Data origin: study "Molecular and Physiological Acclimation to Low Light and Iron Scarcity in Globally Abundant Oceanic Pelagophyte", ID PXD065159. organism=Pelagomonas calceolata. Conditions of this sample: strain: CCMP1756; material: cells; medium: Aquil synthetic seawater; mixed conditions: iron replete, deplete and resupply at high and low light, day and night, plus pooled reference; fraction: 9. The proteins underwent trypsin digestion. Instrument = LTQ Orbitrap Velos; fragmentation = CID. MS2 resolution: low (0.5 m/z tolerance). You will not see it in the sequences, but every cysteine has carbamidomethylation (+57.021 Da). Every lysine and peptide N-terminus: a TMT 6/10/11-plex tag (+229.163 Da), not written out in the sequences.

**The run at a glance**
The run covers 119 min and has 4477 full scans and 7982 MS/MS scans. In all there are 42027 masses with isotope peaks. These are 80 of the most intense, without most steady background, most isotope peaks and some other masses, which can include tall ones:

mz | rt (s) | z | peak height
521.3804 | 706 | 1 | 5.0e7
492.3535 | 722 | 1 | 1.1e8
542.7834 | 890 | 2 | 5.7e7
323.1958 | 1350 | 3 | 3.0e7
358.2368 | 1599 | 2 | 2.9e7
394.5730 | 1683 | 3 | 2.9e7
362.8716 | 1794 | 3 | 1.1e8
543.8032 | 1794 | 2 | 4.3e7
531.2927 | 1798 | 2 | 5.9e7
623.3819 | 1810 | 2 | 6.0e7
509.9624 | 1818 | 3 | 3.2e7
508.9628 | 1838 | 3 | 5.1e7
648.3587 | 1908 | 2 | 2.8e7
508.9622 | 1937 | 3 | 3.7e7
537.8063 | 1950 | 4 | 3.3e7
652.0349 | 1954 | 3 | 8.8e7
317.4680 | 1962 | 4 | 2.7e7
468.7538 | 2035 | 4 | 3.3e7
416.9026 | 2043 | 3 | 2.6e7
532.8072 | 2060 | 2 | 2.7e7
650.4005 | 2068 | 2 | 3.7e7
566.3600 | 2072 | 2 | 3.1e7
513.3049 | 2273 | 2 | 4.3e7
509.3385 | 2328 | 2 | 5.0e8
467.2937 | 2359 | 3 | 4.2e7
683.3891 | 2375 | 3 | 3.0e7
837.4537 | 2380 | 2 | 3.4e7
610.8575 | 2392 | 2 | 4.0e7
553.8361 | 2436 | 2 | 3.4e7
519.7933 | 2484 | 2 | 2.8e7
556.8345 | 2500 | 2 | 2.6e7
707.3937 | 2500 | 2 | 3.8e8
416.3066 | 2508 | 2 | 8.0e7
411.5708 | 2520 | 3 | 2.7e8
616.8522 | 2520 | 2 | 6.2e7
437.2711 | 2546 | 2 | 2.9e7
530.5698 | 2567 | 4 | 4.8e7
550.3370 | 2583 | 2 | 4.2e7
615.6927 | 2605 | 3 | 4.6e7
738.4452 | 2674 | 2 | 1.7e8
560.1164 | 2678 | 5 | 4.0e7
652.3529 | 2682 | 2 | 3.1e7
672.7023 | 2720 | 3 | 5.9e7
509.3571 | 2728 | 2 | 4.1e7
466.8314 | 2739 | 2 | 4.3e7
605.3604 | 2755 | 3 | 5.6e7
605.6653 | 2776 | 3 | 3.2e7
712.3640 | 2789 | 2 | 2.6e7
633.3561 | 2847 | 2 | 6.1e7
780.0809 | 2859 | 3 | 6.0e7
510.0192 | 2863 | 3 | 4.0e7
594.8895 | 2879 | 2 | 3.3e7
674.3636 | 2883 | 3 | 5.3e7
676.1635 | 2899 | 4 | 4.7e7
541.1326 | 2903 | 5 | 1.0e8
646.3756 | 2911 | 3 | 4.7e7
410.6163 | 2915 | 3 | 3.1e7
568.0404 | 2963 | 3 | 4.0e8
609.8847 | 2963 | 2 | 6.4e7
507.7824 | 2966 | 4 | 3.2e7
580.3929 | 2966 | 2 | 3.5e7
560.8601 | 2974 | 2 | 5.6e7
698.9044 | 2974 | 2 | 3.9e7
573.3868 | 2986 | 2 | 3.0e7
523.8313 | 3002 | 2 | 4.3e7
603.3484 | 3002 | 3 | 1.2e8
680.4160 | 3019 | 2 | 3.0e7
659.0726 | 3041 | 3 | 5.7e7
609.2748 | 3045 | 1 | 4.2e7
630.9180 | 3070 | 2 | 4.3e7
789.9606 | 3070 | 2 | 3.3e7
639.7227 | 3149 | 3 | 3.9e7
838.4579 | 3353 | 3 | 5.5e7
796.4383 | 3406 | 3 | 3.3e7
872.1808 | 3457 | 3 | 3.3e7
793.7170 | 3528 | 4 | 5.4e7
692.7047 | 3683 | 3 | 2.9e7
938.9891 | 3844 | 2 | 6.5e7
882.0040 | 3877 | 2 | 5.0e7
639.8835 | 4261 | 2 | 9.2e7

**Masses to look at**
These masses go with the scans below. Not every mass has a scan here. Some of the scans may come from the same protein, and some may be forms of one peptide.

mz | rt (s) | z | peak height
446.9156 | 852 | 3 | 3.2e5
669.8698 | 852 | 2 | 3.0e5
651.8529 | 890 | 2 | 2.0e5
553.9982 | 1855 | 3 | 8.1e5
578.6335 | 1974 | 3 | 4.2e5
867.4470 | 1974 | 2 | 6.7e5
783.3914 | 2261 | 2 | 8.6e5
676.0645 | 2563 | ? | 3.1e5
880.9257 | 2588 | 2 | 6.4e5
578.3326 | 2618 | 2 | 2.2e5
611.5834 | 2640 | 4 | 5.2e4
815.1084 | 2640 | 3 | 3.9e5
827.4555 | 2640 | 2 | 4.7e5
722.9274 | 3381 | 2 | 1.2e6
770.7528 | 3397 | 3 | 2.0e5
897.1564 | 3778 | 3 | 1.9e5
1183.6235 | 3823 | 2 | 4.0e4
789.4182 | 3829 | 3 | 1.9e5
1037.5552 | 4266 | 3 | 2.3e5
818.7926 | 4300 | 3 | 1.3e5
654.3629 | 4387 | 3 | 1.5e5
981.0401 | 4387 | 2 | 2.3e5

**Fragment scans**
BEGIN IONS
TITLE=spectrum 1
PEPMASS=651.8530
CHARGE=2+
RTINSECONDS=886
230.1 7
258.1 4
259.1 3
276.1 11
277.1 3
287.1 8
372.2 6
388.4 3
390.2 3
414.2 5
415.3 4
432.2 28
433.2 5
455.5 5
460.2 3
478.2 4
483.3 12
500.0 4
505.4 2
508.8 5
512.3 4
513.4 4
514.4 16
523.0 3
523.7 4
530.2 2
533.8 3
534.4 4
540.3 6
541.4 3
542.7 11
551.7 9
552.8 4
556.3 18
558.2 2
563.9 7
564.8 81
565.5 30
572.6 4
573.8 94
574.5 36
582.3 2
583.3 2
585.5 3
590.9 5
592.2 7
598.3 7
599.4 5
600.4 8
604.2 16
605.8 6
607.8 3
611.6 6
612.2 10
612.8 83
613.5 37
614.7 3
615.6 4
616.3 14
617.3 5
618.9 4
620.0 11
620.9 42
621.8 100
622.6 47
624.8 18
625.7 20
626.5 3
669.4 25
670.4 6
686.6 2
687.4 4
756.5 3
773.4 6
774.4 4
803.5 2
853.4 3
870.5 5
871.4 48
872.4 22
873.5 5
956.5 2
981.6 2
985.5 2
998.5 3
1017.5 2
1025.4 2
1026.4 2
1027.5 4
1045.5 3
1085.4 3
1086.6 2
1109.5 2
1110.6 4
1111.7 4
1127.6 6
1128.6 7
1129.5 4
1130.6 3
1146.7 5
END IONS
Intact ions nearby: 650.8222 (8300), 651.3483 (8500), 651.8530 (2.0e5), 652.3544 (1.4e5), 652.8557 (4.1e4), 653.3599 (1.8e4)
Proposed peptides:
* GPVGESDRTR	98%
What each peak is: 276.1 -> y2; 432.2 -> y3; 287.1 -> b1; 483.3 -> b3; 540.3 -> b4; 669.4 -> b5; 756.5 -> b6; 871.4 -> b7; 1027.5 -> b8; 514.4 -> b8^2; 1128.6 -> b9; 564.8 -> b9^2; 258.1 -> y2-18; 414.2 -> y3-18; 530.2 -> y4-17; 616.3 -> y5-18; 998.5 -> y9-18; 853.4 -> b7-18; 1110.6 -> b9-18; 512.3 -> a4; 433.2 -> y3 isotope; 670.4 -> b5 isotope; 872.4 -> b7 isotope; 1129.5 -> b9 isotope

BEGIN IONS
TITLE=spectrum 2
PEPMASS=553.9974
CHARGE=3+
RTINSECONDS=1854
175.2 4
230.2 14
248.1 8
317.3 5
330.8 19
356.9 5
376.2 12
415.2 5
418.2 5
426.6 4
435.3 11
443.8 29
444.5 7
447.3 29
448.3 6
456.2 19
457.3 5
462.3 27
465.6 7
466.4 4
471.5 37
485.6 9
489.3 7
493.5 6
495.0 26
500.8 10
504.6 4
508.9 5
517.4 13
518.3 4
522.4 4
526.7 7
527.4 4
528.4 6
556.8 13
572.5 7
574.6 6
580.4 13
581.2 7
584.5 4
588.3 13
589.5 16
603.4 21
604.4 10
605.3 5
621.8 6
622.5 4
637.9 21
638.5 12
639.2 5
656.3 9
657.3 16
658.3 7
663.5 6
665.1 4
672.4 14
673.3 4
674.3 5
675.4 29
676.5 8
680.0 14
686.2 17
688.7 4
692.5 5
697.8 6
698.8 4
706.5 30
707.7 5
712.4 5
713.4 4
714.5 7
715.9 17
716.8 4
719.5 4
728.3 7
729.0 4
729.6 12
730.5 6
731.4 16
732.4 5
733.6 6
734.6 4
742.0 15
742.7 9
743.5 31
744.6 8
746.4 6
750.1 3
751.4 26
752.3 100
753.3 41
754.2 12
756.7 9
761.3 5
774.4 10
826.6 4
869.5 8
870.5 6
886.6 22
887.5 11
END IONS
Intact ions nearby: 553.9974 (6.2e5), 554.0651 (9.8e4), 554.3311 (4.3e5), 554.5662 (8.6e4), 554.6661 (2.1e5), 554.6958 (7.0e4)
Proposed peptides:
* STVASVPEKQR	95%
What each peak is: 175.2 -> y1; 330.8 -> y3^2; 886.6 -> y5; 443.8 -> y5^2; 672.4 -> y10^2; 317.3 -> b1; 418.2 -> b2; 517.4 -> b3; 588.3 -> b4; 675.4 -> b5; 774.4 -> b6; 500.8 -> b8^2; 743.5 -> b10^2; 489.3 -> a3; 518.3 -> b3 isotope; 676.5 -> b5 isotope; 887.5 -> y5 isotope

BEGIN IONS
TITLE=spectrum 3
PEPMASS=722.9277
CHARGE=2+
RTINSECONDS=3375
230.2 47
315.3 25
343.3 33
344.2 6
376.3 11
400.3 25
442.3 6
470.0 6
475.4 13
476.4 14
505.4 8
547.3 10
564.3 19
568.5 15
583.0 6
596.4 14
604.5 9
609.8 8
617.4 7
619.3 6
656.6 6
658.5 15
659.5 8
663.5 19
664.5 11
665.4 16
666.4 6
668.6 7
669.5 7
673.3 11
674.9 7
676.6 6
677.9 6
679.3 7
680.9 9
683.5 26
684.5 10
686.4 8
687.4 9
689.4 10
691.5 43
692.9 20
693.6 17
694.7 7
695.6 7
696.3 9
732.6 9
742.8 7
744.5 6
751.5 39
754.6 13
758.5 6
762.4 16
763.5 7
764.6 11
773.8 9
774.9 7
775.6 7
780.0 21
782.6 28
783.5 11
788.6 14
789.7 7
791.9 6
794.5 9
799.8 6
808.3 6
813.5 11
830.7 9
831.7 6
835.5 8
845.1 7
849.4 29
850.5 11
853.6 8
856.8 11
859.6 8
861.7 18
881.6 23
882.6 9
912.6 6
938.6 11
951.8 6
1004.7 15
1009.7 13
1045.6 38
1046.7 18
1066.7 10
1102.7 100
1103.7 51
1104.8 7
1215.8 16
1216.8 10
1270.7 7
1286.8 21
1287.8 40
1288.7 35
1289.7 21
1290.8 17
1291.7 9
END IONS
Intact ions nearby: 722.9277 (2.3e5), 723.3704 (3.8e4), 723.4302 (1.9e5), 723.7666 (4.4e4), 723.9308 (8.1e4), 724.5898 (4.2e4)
Proposed peptides:
* IGPVSVVGAGFGR	99%
What each peak is: 564.3 -> y6; 663.5 -> y7; 762.4 -> y8; 849.4 -> y9; 1045.6 -> y11; 1102.7 -> y12; 343.3 -> b1; 400.3 -> b2; 596.4 -> b4; 683.5 -> b5; 782.6 -> b6; 881.6 -> b7; 938.6 -> b8; 1009.7 -> b9; 1066.7 -> b10; 1270.7 -> b12; 547.3 -> y6-17; 744.5 -> y8-18; 665.4 -> b5-18; 764.6 -> b6-18; 315.3 -> a1; 568.5 -> a4; 754.6 -> a6; 853.6 -> a7; 664.5 -> y7 isotope; 684.5 -> b5 isotope; 763.5 -> y8 isotope; 783.5 -> b6 isotope; 850.5 -> y9 isotope; 882.6 -> b7 isotope; 1046.7 -> y11 isotope; 1103.7 -> y12 isotope

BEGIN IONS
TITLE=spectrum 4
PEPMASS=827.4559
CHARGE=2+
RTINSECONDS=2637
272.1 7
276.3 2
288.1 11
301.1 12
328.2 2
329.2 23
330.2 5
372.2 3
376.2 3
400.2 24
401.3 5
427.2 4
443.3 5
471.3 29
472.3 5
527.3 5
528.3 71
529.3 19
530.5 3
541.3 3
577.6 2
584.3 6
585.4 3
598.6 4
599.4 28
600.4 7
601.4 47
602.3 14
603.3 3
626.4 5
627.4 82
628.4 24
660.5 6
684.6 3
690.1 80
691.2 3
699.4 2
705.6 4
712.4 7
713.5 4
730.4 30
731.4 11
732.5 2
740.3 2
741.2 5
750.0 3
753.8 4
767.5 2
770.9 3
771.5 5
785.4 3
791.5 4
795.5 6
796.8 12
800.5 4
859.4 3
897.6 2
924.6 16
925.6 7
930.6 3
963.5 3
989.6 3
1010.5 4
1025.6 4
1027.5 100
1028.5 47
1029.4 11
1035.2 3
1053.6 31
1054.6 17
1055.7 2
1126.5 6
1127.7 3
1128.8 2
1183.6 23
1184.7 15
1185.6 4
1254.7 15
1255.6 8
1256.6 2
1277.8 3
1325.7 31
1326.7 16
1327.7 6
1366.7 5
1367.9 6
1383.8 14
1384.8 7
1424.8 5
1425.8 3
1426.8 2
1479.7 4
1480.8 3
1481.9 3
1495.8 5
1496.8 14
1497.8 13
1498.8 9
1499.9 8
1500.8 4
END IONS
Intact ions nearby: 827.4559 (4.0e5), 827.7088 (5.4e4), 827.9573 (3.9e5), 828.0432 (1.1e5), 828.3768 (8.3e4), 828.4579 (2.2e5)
Proposed peptides:
* VAAGVPAEEPSELR	99%
What each peak is: 288.1 -> y2; 601.4 -> y5; 730.4 -> y6; 859.4 -> y7; 930.6 -> y8; 1027.5 -> y9; 1126.5 -> y10; 1183.6 -> y11; 1254.7 -> y12; 1325.7 -> y13; 329.2 -> b1; 471.3 -> b3; 528.3 -> b4; 627.4 -> b5; 795.5 -> b7; 924.6 -> b8; 1053.6 -> b9; 1366.7 -> b12; 1479.7 -> b13; 712.4 -> y6-18; 1010.5 -> y9-17; 443.3 -> a3; 599.4 -> a5; 767.5 -> a7; 1025.6 -> a9; 400.2 -> b2 or y3-17; 472.3 -> b3 isotope; 529.3 -> b4 isotope; 602.3 -> y5 isotope; 628.4 -> b5 isotope; 713.5 -> y6-18 isotope; 731.4 -> y6 isotope; 925.6 -> b8 isotope; 1028.5 -> y9 isotope; 1054.6 -> b9 isotope; 1127.7 -> y10 isotope; 1184.7 -> y11 isotope; 1255.6 -> y12 isotope; 1326.7 -> y13 isotope; 1480.8 -> b13 isotope

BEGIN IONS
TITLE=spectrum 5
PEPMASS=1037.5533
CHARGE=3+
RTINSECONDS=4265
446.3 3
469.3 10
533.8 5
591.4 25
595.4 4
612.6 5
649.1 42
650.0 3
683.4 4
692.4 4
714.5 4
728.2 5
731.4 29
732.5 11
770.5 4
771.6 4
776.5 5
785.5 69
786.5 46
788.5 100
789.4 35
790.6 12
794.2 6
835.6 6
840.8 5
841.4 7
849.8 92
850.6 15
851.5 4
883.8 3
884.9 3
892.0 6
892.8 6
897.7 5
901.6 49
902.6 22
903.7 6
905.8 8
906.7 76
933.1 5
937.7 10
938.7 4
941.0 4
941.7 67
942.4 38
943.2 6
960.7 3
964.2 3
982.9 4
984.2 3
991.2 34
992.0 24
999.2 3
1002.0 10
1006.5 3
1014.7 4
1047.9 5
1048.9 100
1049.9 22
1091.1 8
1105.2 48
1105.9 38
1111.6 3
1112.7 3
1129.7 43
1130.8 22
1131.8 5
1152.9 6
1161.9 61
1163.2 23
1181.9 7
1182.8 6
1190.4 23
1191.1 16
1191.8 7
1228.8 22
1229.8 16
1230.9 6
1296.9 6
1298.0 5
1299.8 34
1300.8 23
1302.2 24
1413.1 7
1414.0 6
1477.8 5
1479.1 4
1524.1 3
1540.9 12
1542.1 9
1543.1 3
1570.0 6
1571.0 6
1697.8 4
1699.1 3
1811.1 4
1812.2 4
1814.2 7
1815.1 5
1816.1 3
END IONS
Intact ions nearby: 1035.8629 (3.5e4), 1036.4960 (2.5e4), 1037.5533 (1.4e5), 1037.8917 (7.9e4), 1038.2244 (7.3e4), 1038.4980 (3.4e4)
Proposed peptides:
* LIRPLDEDDSADQ(+0.98)IAVDILGPTTLSGR	85%
What each peak is: 731.4 -> y7; 788.5 -> y8; 901.6 -> y9; 1014.7 -> y10; 1129.7 -> y11; 1228.8 -> y12; 1299.8 -> y13; 612.6 -> b3; 937.7 -> b6; 469.3 -> b6^2; 591.4 -> b8^2; 1296.9 -> b9; 649.1 -> b9^2; 785.5 -> b12^2; 849.8 -> b13^2; 906.7 -> b14^2; 942.4 -> b15^2; 1048.9 -> b17^2; 1105.9 -> b18^2; 1161.9 -> b19^2; 770.5 -> y8-18; 1112.7 -> y11-17; 732.5 -> y7 isotope; 789.4 -> y8 isotope; 902.6 -> y9 isotope; 938.7 -> b6 isotope; 1130.8 -> y11 isotope; 1229.8 -> y12 isotope; 1298.0 -> b9 isotope; 1300.8 -> y13 isotope

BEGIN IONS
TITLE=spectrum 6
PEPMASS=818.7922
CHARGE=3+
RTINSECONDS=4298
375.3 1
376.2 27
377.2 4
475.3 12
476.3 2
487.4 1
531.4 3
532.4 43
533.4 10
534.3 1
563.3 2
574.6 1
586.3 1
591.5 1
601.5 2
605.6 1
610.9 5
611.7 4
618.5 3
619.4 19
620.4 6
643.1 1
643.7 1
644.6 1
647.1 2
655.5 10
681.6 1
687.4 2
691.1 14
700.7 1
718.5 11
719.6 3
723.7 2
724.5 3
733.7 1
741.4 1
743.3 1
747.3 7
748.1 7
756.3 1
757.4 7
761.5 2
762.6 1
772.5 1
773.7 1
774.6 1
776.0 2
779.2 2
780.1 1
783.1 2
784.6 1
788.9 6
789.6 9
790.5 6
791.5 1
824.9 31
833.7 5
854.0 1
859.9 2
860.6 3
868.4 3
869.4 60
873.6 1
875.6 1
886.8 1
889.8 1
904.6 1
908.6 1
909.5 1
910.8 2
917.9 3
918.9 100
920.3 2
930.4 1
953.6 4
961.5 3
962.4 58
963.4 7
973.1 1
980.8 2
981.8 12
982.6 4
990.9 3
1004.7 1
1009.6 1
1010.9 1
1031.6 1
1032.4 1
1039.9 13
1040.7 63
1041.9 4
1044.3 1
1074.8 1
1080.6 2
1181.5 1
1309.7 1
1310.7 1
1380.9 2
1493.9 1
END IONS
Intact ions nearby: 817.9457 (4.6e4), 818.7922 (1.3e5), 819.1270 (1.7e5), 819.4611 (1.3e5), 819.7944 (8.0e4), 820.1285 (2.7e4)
Proposed peptides:
* ADFPFTTATGAALTAAVSGVK	99%
What each peak is: 376.2 -> y1; 475.3 -> y2; 532.4 -> y3; 619.4 -> y4; 718.5 -> y5; 789.6 -> y6; 860.6 -> y7; 961.5 -> y8; 723.7 -> y14^2; 824.9 -> y16^2; 563.3 -> b3; 1080.6 -> b8; 655.5 -> b11^2; 691.1 -> b12^2; 869.4 -> b16^2; 918.9 -> b17^2; 962.4 -> b18^2; 1039.9 -> b20^2; 601.5 -> y4-18; 610.9 -> b10-18^2; 981.8 -> b19-18^2; 377.2 -> y1 isotope; 476.3 -> y2 isotope; 533.4 -> y3 isotope; 620.4 -> y4 isotope; 719.6 -> y5 isotope; 790.5 -> y6 isotope

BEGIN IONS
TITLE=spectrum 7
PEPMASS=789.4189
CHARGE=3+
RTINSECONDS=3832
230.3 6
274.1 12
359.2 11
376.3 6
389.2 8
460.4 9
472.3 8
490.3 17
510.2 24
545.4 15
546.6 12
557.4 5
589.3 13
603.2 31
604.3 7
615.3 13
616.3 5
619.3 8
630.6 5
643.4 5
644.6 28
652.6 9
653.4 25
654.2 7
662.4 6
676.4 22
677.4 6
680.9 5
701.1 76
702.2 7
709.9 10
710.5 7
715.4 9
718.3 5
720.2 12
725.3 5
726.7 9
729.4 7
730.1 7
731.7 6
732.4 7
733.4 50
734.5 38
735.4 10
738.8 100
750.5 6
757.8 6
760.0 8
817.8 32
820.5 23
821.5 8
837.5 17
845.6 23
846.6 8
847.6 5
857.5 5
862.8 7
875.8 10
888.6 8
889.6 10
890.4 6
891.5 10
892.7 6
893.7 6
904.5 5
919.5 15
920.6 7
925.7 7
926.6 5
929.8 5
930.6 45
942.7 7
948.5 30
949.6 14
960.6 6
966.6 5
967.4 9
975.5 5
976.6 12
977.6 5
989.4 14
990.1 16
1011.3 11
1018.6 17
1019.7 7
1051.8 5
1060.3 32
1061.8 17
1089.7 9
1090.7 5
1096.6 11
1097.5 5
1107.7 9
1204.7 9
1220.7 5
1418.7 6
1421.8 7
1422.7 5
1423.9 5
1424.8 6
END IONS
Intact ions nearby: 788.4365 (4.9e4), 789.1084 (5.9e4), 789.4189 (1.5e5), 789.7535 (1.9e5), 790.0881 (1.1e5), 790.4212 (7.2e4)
Proposed peptides:
* VTFDGAVVADTLGASGSVTDVR	99%
What each peak is: 274.1 -> y2; 389.2 -> y3; 490.3 -> y4; 589.3 -> y5; 676.4 -> y6; 733.4 -> y7; 891.5 -> y9; 948.5 -> y10; 919.5 -> b7; 460.4 -> b7^2; 1018.6 -> b8; 1089.7 -> b9; 1204.7 -> b10; 653.4 -> b11^2; 1418.7 -> b12; 709.9 -> b12^2; 738.8 -> b13^2; 817.8 -> b15^2; 889.6 -> b17^2; 989.4 -> b19^2; 1096.6 -> b21^2; 472.3 -> y4-18; 644.6 -> b11-18^2; 701.1 -> b12-18^2; 715.4 -> y7-18 or y15-18^2; 820.5 -> y8 or b6; 677.4 -> y6 isotope; 892.7 -> y9 isotope; 920.6 -> b7 isotope; 949.6 -> y10 isotope; 1090.7 -> b9 isotope

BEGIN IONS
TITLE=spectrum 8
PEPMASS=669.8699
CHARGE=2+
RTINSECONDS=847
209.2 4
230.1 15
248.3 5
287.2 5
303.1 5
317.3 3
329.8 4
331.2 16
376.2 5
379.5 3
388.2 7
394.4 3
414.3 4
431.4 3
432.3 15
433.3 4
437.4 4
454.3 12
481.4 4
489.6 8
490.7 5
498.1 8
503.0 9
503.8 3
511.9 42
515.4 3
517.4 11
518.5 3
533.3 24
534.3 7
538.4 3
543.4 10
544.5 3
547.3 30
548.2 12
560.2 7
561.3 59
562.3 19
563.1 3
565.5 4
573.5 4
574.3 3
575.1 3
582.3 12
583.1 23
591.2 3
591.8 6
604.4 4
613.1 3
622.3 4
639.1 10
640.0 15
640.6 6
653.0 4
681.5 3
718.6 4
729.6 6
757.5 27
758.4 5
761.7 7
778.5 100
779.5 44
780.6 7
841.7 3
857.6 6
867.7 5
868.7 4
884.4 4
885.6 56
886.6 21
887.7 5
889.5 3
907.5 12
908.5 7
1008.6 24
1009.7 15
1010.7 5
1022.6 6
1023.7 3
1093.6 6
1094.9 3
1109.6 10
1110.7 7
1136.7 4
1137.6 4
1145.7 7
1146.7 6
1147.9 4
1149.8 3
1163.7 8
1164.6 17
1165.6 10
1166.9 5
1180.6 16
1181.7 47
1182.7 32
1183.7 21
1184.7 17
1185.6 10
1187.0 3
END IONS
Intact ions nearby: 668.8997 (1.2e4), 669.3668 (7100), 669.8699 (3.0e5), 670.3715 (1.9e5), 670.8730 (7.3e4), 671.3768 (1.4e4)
Proposed peptides:
* TTEPVQHAAR	99%
What each peak is: 317.3 -> y3; 454.3 -> y4; 582.3 -> y5; 681.5 -> y6; 778.5 -> y7; 907.5 -> y8; 1008.6 -> y9; 331.2 -> b1; 432.3 -> b2; 561.3 -> b3; 757.5 -> b5; 885.6 -> b6; 1022.6 -> b7; 511.9 -> b7^2; 1093.6 -> b8; 547.3 -> b8^2; 1164.6 -> b9; 889.5 -> y8-18; 414.3 -> b2-18; 543.4 -> b3-18; 533.3 -> a3; 857.6 -> a6; 433.3 -> b2 isotope; 544.5 -> b3-18 isotope; 562.3 -> b3 isotope; 758.4 -> b5 isotope; 779.5 -> y7 isotope; 886.6 -> b6 isotope; 908.5 -> y8 isotope; 1009.7 -> y9 isotope; 1023.7 -> b7 isotope; 1165.6 -> b9 isotope

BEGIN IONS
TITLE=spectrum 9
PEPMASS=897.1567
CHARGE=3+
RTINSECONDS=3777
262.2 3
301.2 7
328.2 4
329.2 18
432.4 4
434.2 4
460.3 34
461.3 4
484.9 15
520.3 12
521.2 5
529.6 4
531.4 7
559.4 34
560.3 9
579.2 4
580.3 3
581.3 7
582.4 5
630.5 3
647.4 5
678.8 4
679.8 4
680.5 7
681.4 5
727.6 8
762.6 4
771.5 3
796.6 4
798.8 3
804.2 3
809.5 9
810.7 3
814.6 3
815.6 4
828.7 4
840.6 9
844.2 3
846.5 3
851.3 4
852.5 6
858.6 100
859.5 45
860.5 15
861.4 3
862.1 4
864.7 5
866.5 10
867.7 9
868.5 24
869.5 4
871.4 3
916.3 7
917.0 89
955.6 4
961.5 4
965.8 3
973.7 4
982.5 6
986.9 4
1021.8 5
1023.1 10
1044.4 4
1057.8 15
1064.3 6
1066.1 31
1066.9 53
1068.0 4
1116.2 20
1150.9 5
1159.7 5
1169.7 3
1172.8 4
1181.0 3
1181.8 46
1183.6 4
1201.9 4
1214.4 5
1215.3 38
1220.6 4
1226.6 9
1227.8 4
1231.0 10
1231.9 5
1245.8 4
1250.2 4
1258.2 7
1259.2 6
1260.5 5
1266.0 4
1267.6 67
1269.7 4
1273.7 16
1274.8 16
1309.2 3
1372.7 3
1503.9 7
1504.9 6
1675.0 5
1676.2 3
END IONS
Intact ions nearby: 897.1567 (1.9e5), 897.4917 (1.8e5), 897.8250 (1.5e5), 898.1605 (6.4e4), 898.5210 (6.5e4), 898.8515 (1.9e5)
Proposed peptides:
* VMVPASATAYLIGGRDPLTGVESR	99%
What each peak is: 262.2 -> y2; 858.6 -> y8; 852.5 -> y16^2; 1066.1 -> y21^2; 329.2 -> b1; 460.3 -> b2; 559.4 -> b3; 727.6 -> b5; 814.6 -> b6; 1220.6 -> b10; 1503.9 -> b13; 917.0 -> b16^2; 1258.2 -> b23^2; 840.6 -> y8-18; 1226.6 -> y12-17; 868.5 -> b7-17; 301.2 -> a1; 531.4 -> a3; 484.9 -> y14-18^3 or b8-18^2; 461.3 -> b2 isotope; 560.3 -> b3 isotope; 859.5 -> y8 isotope; 869.5 -> b7-17 isotope; 1227.8 -> y12-17 isotope; 1504.9 -> b13 isotope

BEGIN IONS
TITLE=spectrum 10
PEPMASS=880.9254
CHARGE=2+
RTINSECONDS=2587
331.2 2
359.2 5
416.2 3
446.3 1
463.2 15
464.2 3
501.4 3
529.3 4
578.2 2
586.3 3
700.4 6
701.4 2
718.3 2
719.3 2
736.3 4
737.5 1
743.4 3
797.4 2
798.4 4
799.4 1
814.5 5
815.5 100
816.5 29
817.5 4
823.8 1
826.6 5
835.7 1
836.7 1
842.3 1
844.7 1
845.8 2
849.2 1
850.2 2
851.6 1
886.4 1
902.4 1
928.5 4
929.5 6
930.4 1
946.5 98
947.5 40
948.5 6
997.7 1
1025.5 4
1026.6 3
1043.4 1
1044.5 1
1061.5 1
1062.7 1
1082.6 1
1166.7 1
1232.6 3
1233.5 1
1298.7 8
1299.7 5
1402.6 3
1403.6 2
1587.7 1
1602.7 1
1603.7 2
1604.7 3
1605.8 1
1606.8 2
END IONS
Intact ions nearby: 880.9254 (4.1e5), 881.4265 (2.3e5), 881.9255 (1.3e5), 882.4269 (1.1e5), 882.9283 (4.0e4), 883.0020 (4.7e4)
Proposed peptides:
* EGLGNDPLGTDCQR	99%
What each peak is: 463.2 -> y3; 736.3 -> y6; 946.5 -> y8; 1232.6 -> y11; 1402.6 -> y13; 359.2 -> b1; 416.2 -> b2; 529.3 -> b3; 586.3 -> b4; 700.4 -> b5; 815.5 -> b6; 1025.5 -> b8; 1082.6 -> b9; 1298.7 -> b11; 928.5 -> y8-18; 929.5 -> y8-17; 797.4 -> b6-18; 798.4 -> b6-17; 331.2 -> a1; 501.4 -> a3; 464.2 -> y3 isotope; 701.4 -> b5 isotope; 737.5 -> y6 isotope; 799.4 -> b6-17 isotope; 816.5 -> b6 isotope; 930.4 -> y8-17 isotope; 947.5 -> y8 isotope; 1026.6 -> b8 isotope; 1233.5 -> y11 isotope; 1299.7 -> b11 isotope; 1403.6 -> y13 isotope

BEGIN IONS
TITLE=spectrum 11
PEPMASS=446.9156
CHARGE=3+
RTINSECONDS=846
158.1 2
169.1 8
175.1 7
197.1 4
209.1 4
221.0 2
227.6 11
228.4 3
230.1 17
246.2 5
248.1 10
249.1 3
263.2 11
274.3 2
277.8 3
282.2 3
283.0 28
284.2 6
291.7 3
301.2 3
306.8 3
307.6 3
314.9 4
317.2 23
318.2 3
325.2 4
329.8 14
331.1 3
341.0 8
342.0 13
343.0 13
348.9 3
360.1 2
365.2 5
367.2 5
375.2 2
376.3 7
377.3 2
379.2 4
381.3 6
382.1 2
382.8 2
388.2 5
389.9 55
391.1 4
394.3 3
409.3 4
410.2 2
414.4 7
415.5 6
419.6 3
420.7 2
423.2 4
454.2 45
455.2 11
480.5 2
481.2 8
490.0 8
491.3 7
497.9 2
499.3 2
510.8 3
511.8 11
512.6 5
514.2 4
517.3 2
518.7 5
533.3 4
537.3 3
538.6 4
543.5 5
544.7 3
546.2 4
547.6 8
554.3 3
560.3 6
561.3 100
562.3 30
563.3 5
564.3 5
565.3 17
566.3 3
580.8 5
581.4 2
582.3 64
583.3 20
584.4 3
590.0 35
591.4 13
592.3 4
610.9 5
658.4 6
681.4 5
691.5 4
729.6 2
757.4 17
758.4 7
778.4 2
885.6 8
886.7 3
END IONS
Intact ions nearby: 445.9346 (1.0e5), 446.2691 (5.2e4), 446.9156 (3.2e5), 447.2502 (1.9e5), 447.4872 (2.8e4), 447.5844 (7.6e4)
Same neutral mass as scan 8, at another charge and at about the same time. The peaks in common include that scan's b6, b7^2, b8^2, y3, y4, y5, y6 and y7.
Proposed peptides:
* TTEPVQHAAR	99%
What each peak is: 175.1 -> y1; 246.2 -> y2; 317.2 -> y3; 454.2 -> y4; 227.6 -> y4^2; 582.3 -> y5; 681.4 -> y6; 778.4 -> y7; 389.9 -> y7^2; 561.3 -> b3; 658.4 -> b4; 329.8 -> b4^2; 757.4 -> b5; 885.6 -> b6; 511.8 -> b7^2; 547.6 -> b8^2; 565.3 -> y5-17; 533.3 -> a3; 455.2 -> y4 isotope; 562.3 -> b3 isotope; 566.3 -> y5-17 isotope; 583.3 -> y5 isotope; 758.4 -> b5 isotope; 886.7 -> b6 isotope

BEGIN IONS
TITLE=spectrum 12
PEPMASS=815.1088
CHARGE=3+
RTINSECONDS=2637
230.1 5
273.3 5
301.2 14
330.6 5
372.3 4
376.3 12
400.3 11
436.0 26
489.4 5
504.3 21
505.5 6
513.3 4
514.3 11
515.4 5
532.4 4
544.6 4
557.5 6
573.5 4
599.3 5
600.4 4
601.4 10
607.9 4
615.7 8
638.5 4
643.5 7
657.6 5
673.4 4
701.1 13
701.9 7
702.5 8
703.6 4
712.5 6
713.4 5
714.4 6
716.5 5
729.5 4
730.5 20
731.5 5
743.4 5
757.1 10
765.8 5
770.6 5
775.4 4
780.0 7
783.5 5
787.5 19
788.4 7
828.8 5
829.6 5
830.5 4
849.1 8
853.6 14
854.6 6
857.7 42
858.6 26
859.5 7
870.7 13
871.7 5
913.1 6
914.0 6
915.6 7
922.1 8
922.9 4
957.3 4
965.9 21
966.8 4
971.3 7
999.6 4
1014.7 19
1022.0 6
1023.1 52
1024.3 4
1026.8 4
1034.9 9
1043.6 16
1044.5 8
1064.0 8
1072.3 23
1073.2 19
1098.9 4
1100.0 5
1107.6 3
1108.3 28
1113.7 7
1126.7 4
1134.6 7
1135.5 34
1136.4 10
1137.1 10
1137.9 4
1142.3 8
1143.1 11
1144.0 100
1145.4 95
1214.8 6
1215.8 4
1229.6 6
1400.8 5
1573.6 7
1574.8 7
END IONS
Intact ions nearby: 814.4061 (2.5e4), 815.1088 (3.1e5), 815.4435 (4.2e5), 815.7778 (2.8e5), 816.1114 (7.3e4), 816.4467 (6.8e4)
Proposed peptides:
* AVNSEGAGQWTNEPLRGAK	99%
What each peak is: 376.3 -> y1; 504.3 -> y3; 870.7 -> y6; 436.0 -> y6^2; 999.6 -> y7; 1113.7 -> y8; 1214.8 -> y9; 607.9 -> y9^2; 1400.8 -> y10; 701.1 -> y10^2; 857.7 -> y14^2; 922.1 -> y15^2; 965.9 -> y16^2; 1072.3 -> y18^2; 301.2 -> b1; 400.3 -> b2; 514.3 -> b3; 601.4 -> b4; 730.5 -> b5; 787.5 -> b6; 915.6 -> b8; 1043.6 -> b9; 1229.6 -> b10; 1034.9 -> b18^2; 853.6 -> y6-17; 712.5 -> b5-18; 513.3 -> b9-18^2; 273.3 -> a1; 372.3 -> a2; 505.5 -> y3 isotope; 515.4 -> b3 isotope; 731.5 -> b5 isotope; 788.4 -> b6 isotope; 854.6 -> y6-17 isotope; 871.7 -> y6 isotope; 1044.5 -> b9 isotope; 1215.8 -> y9 isotope

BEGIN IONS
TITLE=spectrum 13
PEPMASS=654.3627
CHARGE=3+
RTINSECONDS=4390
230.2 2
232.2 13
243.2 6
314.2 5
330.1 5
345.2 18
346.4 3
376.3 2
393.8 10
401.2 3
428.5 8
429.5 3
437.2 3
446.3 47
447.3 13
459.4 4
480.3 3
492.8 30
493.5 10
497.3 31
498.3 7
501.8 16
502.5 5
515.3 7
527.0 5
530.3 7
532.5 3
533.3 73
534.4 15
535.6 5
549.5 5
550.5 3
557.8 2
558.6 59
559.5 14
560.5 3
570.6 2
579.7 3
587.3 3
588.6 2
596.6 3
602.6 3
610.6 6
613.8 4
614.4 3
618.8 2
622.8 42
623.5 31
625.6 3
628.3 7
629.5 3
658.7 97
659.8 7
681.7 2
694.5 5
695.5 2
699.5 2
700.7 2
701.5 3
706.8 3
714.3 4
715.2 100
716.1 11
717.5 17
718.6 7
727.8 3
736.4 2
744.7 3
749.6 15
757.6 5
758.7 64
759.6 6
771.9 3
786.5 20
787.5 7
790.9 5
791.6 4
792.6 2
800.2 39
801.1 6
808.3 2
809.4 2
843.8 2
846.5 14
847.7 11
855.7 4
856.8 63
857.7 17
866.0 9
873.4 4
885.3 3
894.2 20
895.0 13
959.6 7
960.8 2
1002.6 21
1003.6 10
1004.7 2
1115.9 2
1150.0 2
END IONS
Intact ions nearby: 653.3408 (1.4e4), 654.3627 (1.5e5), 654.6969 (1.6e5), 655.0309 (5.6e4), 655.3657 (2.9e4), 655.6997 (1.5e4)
Proposed peptides:
* TDIVQSELEALSTIGR	99%
What each peak is: 232.2 -> y2; 345.2 -> y3; 533.3 -> y5; 717.5 -> y7; 846.5 -> y8; 959.6 -> y9; 786.5 -> b5; 393.8 -> b5^2; 1002.6 -> b7; 558.6 -> b8^2; 622.8 -> b9^2; 658.7 -> b10^2; 715.2 -> b11^2; 894.2 -> b15^2; 515.3 -> y5-18; 800.2 -> b13-18^2; 856.8 -> b14-18^2; 446.3 -> y4 or b2; 749.6 -> b12-18^2 or y14-18^2; 758.7 -> y14^2 or b12^2; 534.4 -> y5 isotope; 718.6 -> y7 isotope; 787.5 -> b5 isotope; 960.8 -> y9 isotope; 1003.6 -> b7 isotope

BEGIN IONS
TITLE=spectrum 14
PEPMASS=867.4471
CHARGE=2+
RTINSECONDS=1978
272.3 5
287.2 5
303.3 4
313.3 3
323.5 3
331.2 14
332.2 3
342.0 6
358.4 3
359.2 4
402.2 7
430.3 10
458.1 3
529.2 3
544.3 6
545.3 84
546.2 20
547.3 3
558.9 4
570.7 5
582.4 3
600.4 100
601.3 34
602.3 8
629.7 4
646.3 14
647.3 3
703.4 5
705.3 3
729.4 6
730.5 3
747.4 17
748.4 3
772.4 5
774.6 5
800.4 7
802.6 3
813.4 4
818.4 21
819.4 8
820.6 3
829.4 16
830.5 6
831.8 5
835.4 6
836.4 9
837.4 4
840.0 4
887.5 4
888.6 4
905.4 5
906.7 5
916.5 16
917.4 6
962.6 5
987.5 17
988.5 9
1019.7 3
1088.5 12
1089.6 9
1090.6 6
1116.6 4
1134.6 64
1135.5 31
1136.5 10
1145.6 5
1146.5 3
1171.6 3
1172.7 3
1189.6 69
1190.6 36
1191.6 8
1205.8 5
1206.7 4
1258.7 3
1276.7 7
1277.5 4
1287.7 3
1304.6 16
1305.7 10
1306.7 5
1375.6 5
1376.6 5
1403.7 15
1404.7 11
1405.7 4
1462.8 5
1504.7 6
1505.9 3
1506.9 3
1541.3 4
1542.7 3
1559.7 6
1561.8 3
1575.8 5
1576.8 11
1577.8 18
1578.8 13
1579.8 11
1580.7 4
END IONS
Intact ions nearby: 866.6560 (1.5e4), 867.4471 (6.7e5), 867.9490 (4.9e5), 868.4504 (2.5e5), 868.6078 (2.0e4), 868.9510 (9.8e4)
Proposed peptides:
* TVDTTASGGDAAVSPR	99%
What each peak is: 272.3 -> y2; 359.2 -> y3; 600.4 -> y6; 772.4 -> y8; 829.4 -> y9; 916.5 -> y10; 987.5 -> y11; 1088.5 -> y12; 1189.6 -> y13; 1304.6 -> y14; 1403.7 -> y15; 331.2 -> b1; 430.3 -> b2; 545.3 -> b3; 646.3 -> b4; 747.4 -> b5; 818.4 -> b6; 905.4 -> b7; 962.6 -> b8; 1134.6 -> b10; 1276.7 -> b12; 1375.6 -> b13; 1462.8 -> b14; 1559.7 -> b15; 582.4 -> y6-18; 1171.6 -> y13-18; 1287.7 -> y14-17; 729.4 -> b5-18; 800.4 -> b6-18; 887.5 -> b7-18; 1116.6 -> b10-18; 303.3 -> a1; 402.2 -> a2; 546.2 -> b3 isotope; 601.3 -> y6 isotope; 647.3 -> b4 isotope; 730.5 -> b5-18 isotope; 748.4 -> b5 isotope; 819.4 -> b6 isotope; 830.5 -> y9 isotope; 917.4 -> y10 isotope; 988.5 -> y11 isotope; 1089.6 -> y12 isotope; 1135.5 -> b10 isotope; 1172.7 -> y13-18 isotope; 1190.6 -> y13 isotope; 1277.5 -> b12 isotope; 1305.7 -> y14 isotope; 1404.7 -> y15 isotope

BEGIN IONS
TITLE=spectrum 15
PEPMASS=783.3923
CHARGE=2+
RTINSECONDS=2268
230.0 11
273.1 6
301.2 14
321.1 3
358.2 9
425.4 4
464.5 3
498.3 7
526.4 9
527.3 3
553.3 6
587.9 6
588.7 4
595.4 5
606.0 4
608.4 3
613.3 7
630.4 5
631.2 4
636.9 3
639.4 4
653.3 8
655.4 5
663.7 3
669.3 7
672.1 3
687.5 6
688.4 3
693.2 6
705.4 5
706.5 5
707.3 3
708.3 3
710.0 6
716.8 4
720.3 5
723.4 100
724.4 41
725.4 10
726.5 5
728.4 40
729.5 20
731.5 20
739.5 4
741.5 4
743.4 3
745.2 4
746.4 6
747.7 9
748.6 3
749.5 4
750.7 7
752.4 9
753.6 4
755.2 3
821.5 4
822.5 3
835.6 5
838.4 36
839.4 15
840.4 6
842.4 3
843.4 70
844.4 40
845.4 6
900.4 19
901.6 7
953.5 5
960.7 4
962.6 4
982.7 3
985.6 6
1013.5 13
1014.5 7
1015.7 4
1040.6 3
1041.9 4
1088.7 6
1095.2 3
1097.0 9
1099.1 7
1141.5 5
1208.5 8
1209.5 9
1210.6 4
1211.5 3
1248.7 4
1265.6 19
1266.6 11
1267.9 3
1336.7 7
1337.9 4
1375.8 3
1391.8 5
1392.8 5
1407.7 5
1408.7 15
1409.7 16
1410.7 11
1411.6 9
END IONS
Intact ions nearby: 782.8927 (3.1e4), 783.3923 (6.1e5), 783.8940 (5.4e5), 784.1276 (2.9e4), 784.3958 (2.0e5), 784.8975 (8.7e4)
Proposed peptides:
* AGPASDDGLQSYR	99%
What each peak is: 553.3 -> y4; 723.4 -> y6; 838.4 -> y7; 953.5 -> y8; 1208.5 -> y11; 1265.6 -> y12; 301.2 -> b1; 358.2 -> b2; 526.4 -> b4; 613.3 -> b5; 728.4 -> b6; 843.4 -> b7; 900.4 -> b8; 1013.5 -> b9; 1141.5 -> b10; 1391.8 -> b12; 705.4 -> y6-18; 595.4 -> b5-18; 498.3 -> a4; 527.3 -> b4 isotope; 724.4 -> y6 isotope; 729.5 -> b6 isotope; 839.4 -> y7 isotope; 844.4 -> b7 isotope; 901.6 -> b8 isotope; 1014.5 -> b9 isotope; 1266.6 -> y12 isotope; 1392.8 -> b12 isotope

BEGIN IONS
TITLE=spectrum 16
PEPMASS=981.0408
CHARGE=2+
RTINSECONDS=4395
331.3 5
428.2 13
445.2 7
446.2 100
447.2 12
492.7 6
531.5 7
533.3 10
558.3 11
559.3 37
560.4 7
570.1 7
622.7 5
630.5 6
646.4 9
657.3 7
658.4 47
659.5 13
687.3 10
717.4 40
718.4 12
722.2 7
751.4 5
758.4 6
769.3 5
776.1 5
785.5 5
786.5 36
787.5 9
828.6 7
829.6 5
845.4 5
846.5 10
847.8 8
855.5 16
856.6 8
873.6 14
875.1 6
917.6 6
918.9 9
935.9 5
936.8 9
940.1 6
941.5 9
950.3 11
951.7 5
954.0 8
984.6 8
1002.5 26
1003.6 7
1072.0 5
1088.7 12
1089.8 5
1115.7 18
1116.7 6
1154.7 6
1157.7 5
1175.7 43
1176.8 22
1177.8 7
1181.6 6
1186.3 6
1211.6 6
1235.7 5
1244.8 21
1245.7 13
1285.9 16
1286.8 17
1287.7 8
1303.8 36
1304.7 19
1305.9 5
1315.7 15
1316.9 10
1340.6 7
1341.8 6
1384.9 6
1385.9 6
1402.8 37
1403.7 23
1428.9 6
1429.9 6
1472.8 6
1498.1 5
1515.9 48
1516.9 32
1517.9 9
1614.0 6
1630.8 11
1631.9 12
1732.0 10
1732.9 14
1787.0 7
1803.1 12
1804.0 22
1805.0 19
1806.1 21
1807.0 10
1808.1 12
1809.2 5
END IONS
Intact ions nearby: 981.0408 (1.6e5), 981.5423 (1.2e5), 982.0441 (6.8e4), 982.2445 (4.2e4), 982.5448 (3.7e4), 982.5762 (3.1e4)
The same neutral mass as scan 13, in a different charge state and at about the same time. The peaks in common include that scan's b5, b7, y5, y7 and y8.
Proposed peptides:
* TDIVQSELEALSTIGR	99%
What each peak is: 533.3 -> y5; 646.4 -> y6; 717.4 -> y7; 846.5 -> y8; 1088.7 -> y10; 1175.7 -> y11; 1303.8 -> y12; 1402.8 -> y13; 1515.9 -> y14; 1630.8 -> y15; 331.3 -> b1; 559.3 -> b3; 658.4 -> b4; 786.5 -> b5; 873.6 -> b6; 1002.5 -> b7; 1115.7 -> b8; 1244.8 -> b9; 1315.7 -> b10; 1428.9 -> b11; 1787.0 -> b15; 828.6 -> y8-18; 1157.7 -> y11-18; 1384.9 -> y13-18; 855.5 -> b6-18; 984.6 -> b7-18; 531.5 -> a3; 630.5 -> a4; 845.4 -> a6; 446.2 -> b2 or y4; 560.4 -> b3 isotope; 659.5 -> b4 isotope; 718.4 -> y7 isotope; 787.5 -> b5 isotope; 1003.6 -> b7 isotope; 1089.8 -> y10 isotope; 1116.7 -> b8 isotope; 1176.8 -> y11 isotope; 1245.7 -> b9 isotope; 1304.7 -> y12 isotope; 1316.9 -> b10 isotope; 1403.7 -> y13 isotope; 1429.9 -> b11 isotope; 1516.9 -> y14 isotope; 1631.9 -> y15 isotope

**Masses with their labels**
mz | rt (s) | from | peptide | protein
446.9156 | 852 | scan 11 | TTEPVQHAAR | Calmodulin (A0A8J2SQT3)
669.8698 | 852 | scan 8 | TTEPVQHAAR | Calmodulin (A0A8J2SQT3)
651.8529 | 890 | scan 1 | GPVGESDRTR | Calmodulin (A0A8J2SQT3)
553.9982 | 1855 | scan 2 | STVASVPEKQR | Calmodulin (A0A8J2SQT3)
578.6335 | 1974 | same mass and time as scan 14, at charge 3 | TVDTTASGGDAAVSPR | Calmodulin (A0A8J2SQT3)
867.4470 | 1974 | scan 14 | TVDTTASGGDAAVSPR | Calmodulin (A0A8J2SQT3)
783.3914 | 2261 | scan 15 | AGPASDDGLQSYR | Calmodulin (A0A8J2SQT3)
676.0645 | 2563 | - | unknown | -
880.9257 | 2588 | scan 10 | EGLGNDPLGTDCQR | Calmodulin (A0A8J2SQT3)
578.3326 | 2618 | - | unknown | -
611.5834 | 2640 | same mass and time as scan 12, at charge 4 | AVNSEGAGQWTNEPLRGAK | Calmodulin (A0A8J2SQT3)
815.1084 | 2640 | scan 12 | AVNSEGAGQWTNEPLRGAK | Calmodulin (A0A8J2SQT3)
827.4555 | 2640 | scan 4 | VAAGVPAEEPSELR | Calmodulin (A0A8J2SQT3)
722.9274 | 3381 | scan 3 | IGPVSVVGAGFGR | Calmodulin (A0A8J2SQT3)
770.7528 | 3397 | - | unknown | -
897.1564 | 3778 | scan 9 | VMVPASATAYLIGGRDPLTGVESR | Calmodulin (A0A8J2SQT3)
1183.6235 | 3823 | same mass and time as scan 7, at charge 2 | VTFDGAVVADTLGASGSVTDVR | Calmodulin (A0A8J2SQT3)
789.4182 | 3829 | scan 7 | VTFDGAVVADTLGASGSVTDVR | Calmodulin (A0A8J2SQT3)
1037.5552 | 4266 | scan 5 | LIRPLDEDDSADQ(+0.98)IAVDILGPTTLSGR | Calmodulin (A0A8J2SQT3)
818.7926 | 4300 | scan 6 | ADFPFTTATGAALTAAVSGVK | Calmodulin (A0A8J2SQT3)
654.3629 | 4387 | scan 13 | TDIVQSELEALSTIGR | Calmodulin (A0A8J2SQT3)
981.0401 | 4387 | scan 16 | TDIVQSELEALSTIGR | Calmodulin (A0A8J2SQT3)

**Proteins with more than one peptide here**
- Scans 1, 2, 3, 4, 5, 6, 7, 8, 9, 10, 11, 12, 13, 14, 15 and 16: 14 peptides of Calmodulin (PECAL_4P27440, A0A8J2SQT3). These scans cover residues 505-520, 628-643, 3034-3054, 3069-3095, 3381-3393, 4375-4396, 5976-5988, 7308-7317, 9382-9395, 10195-10208, 10289-10298, 11452-11470, 13512-13535 and 13716-13726 of its 18757 residues.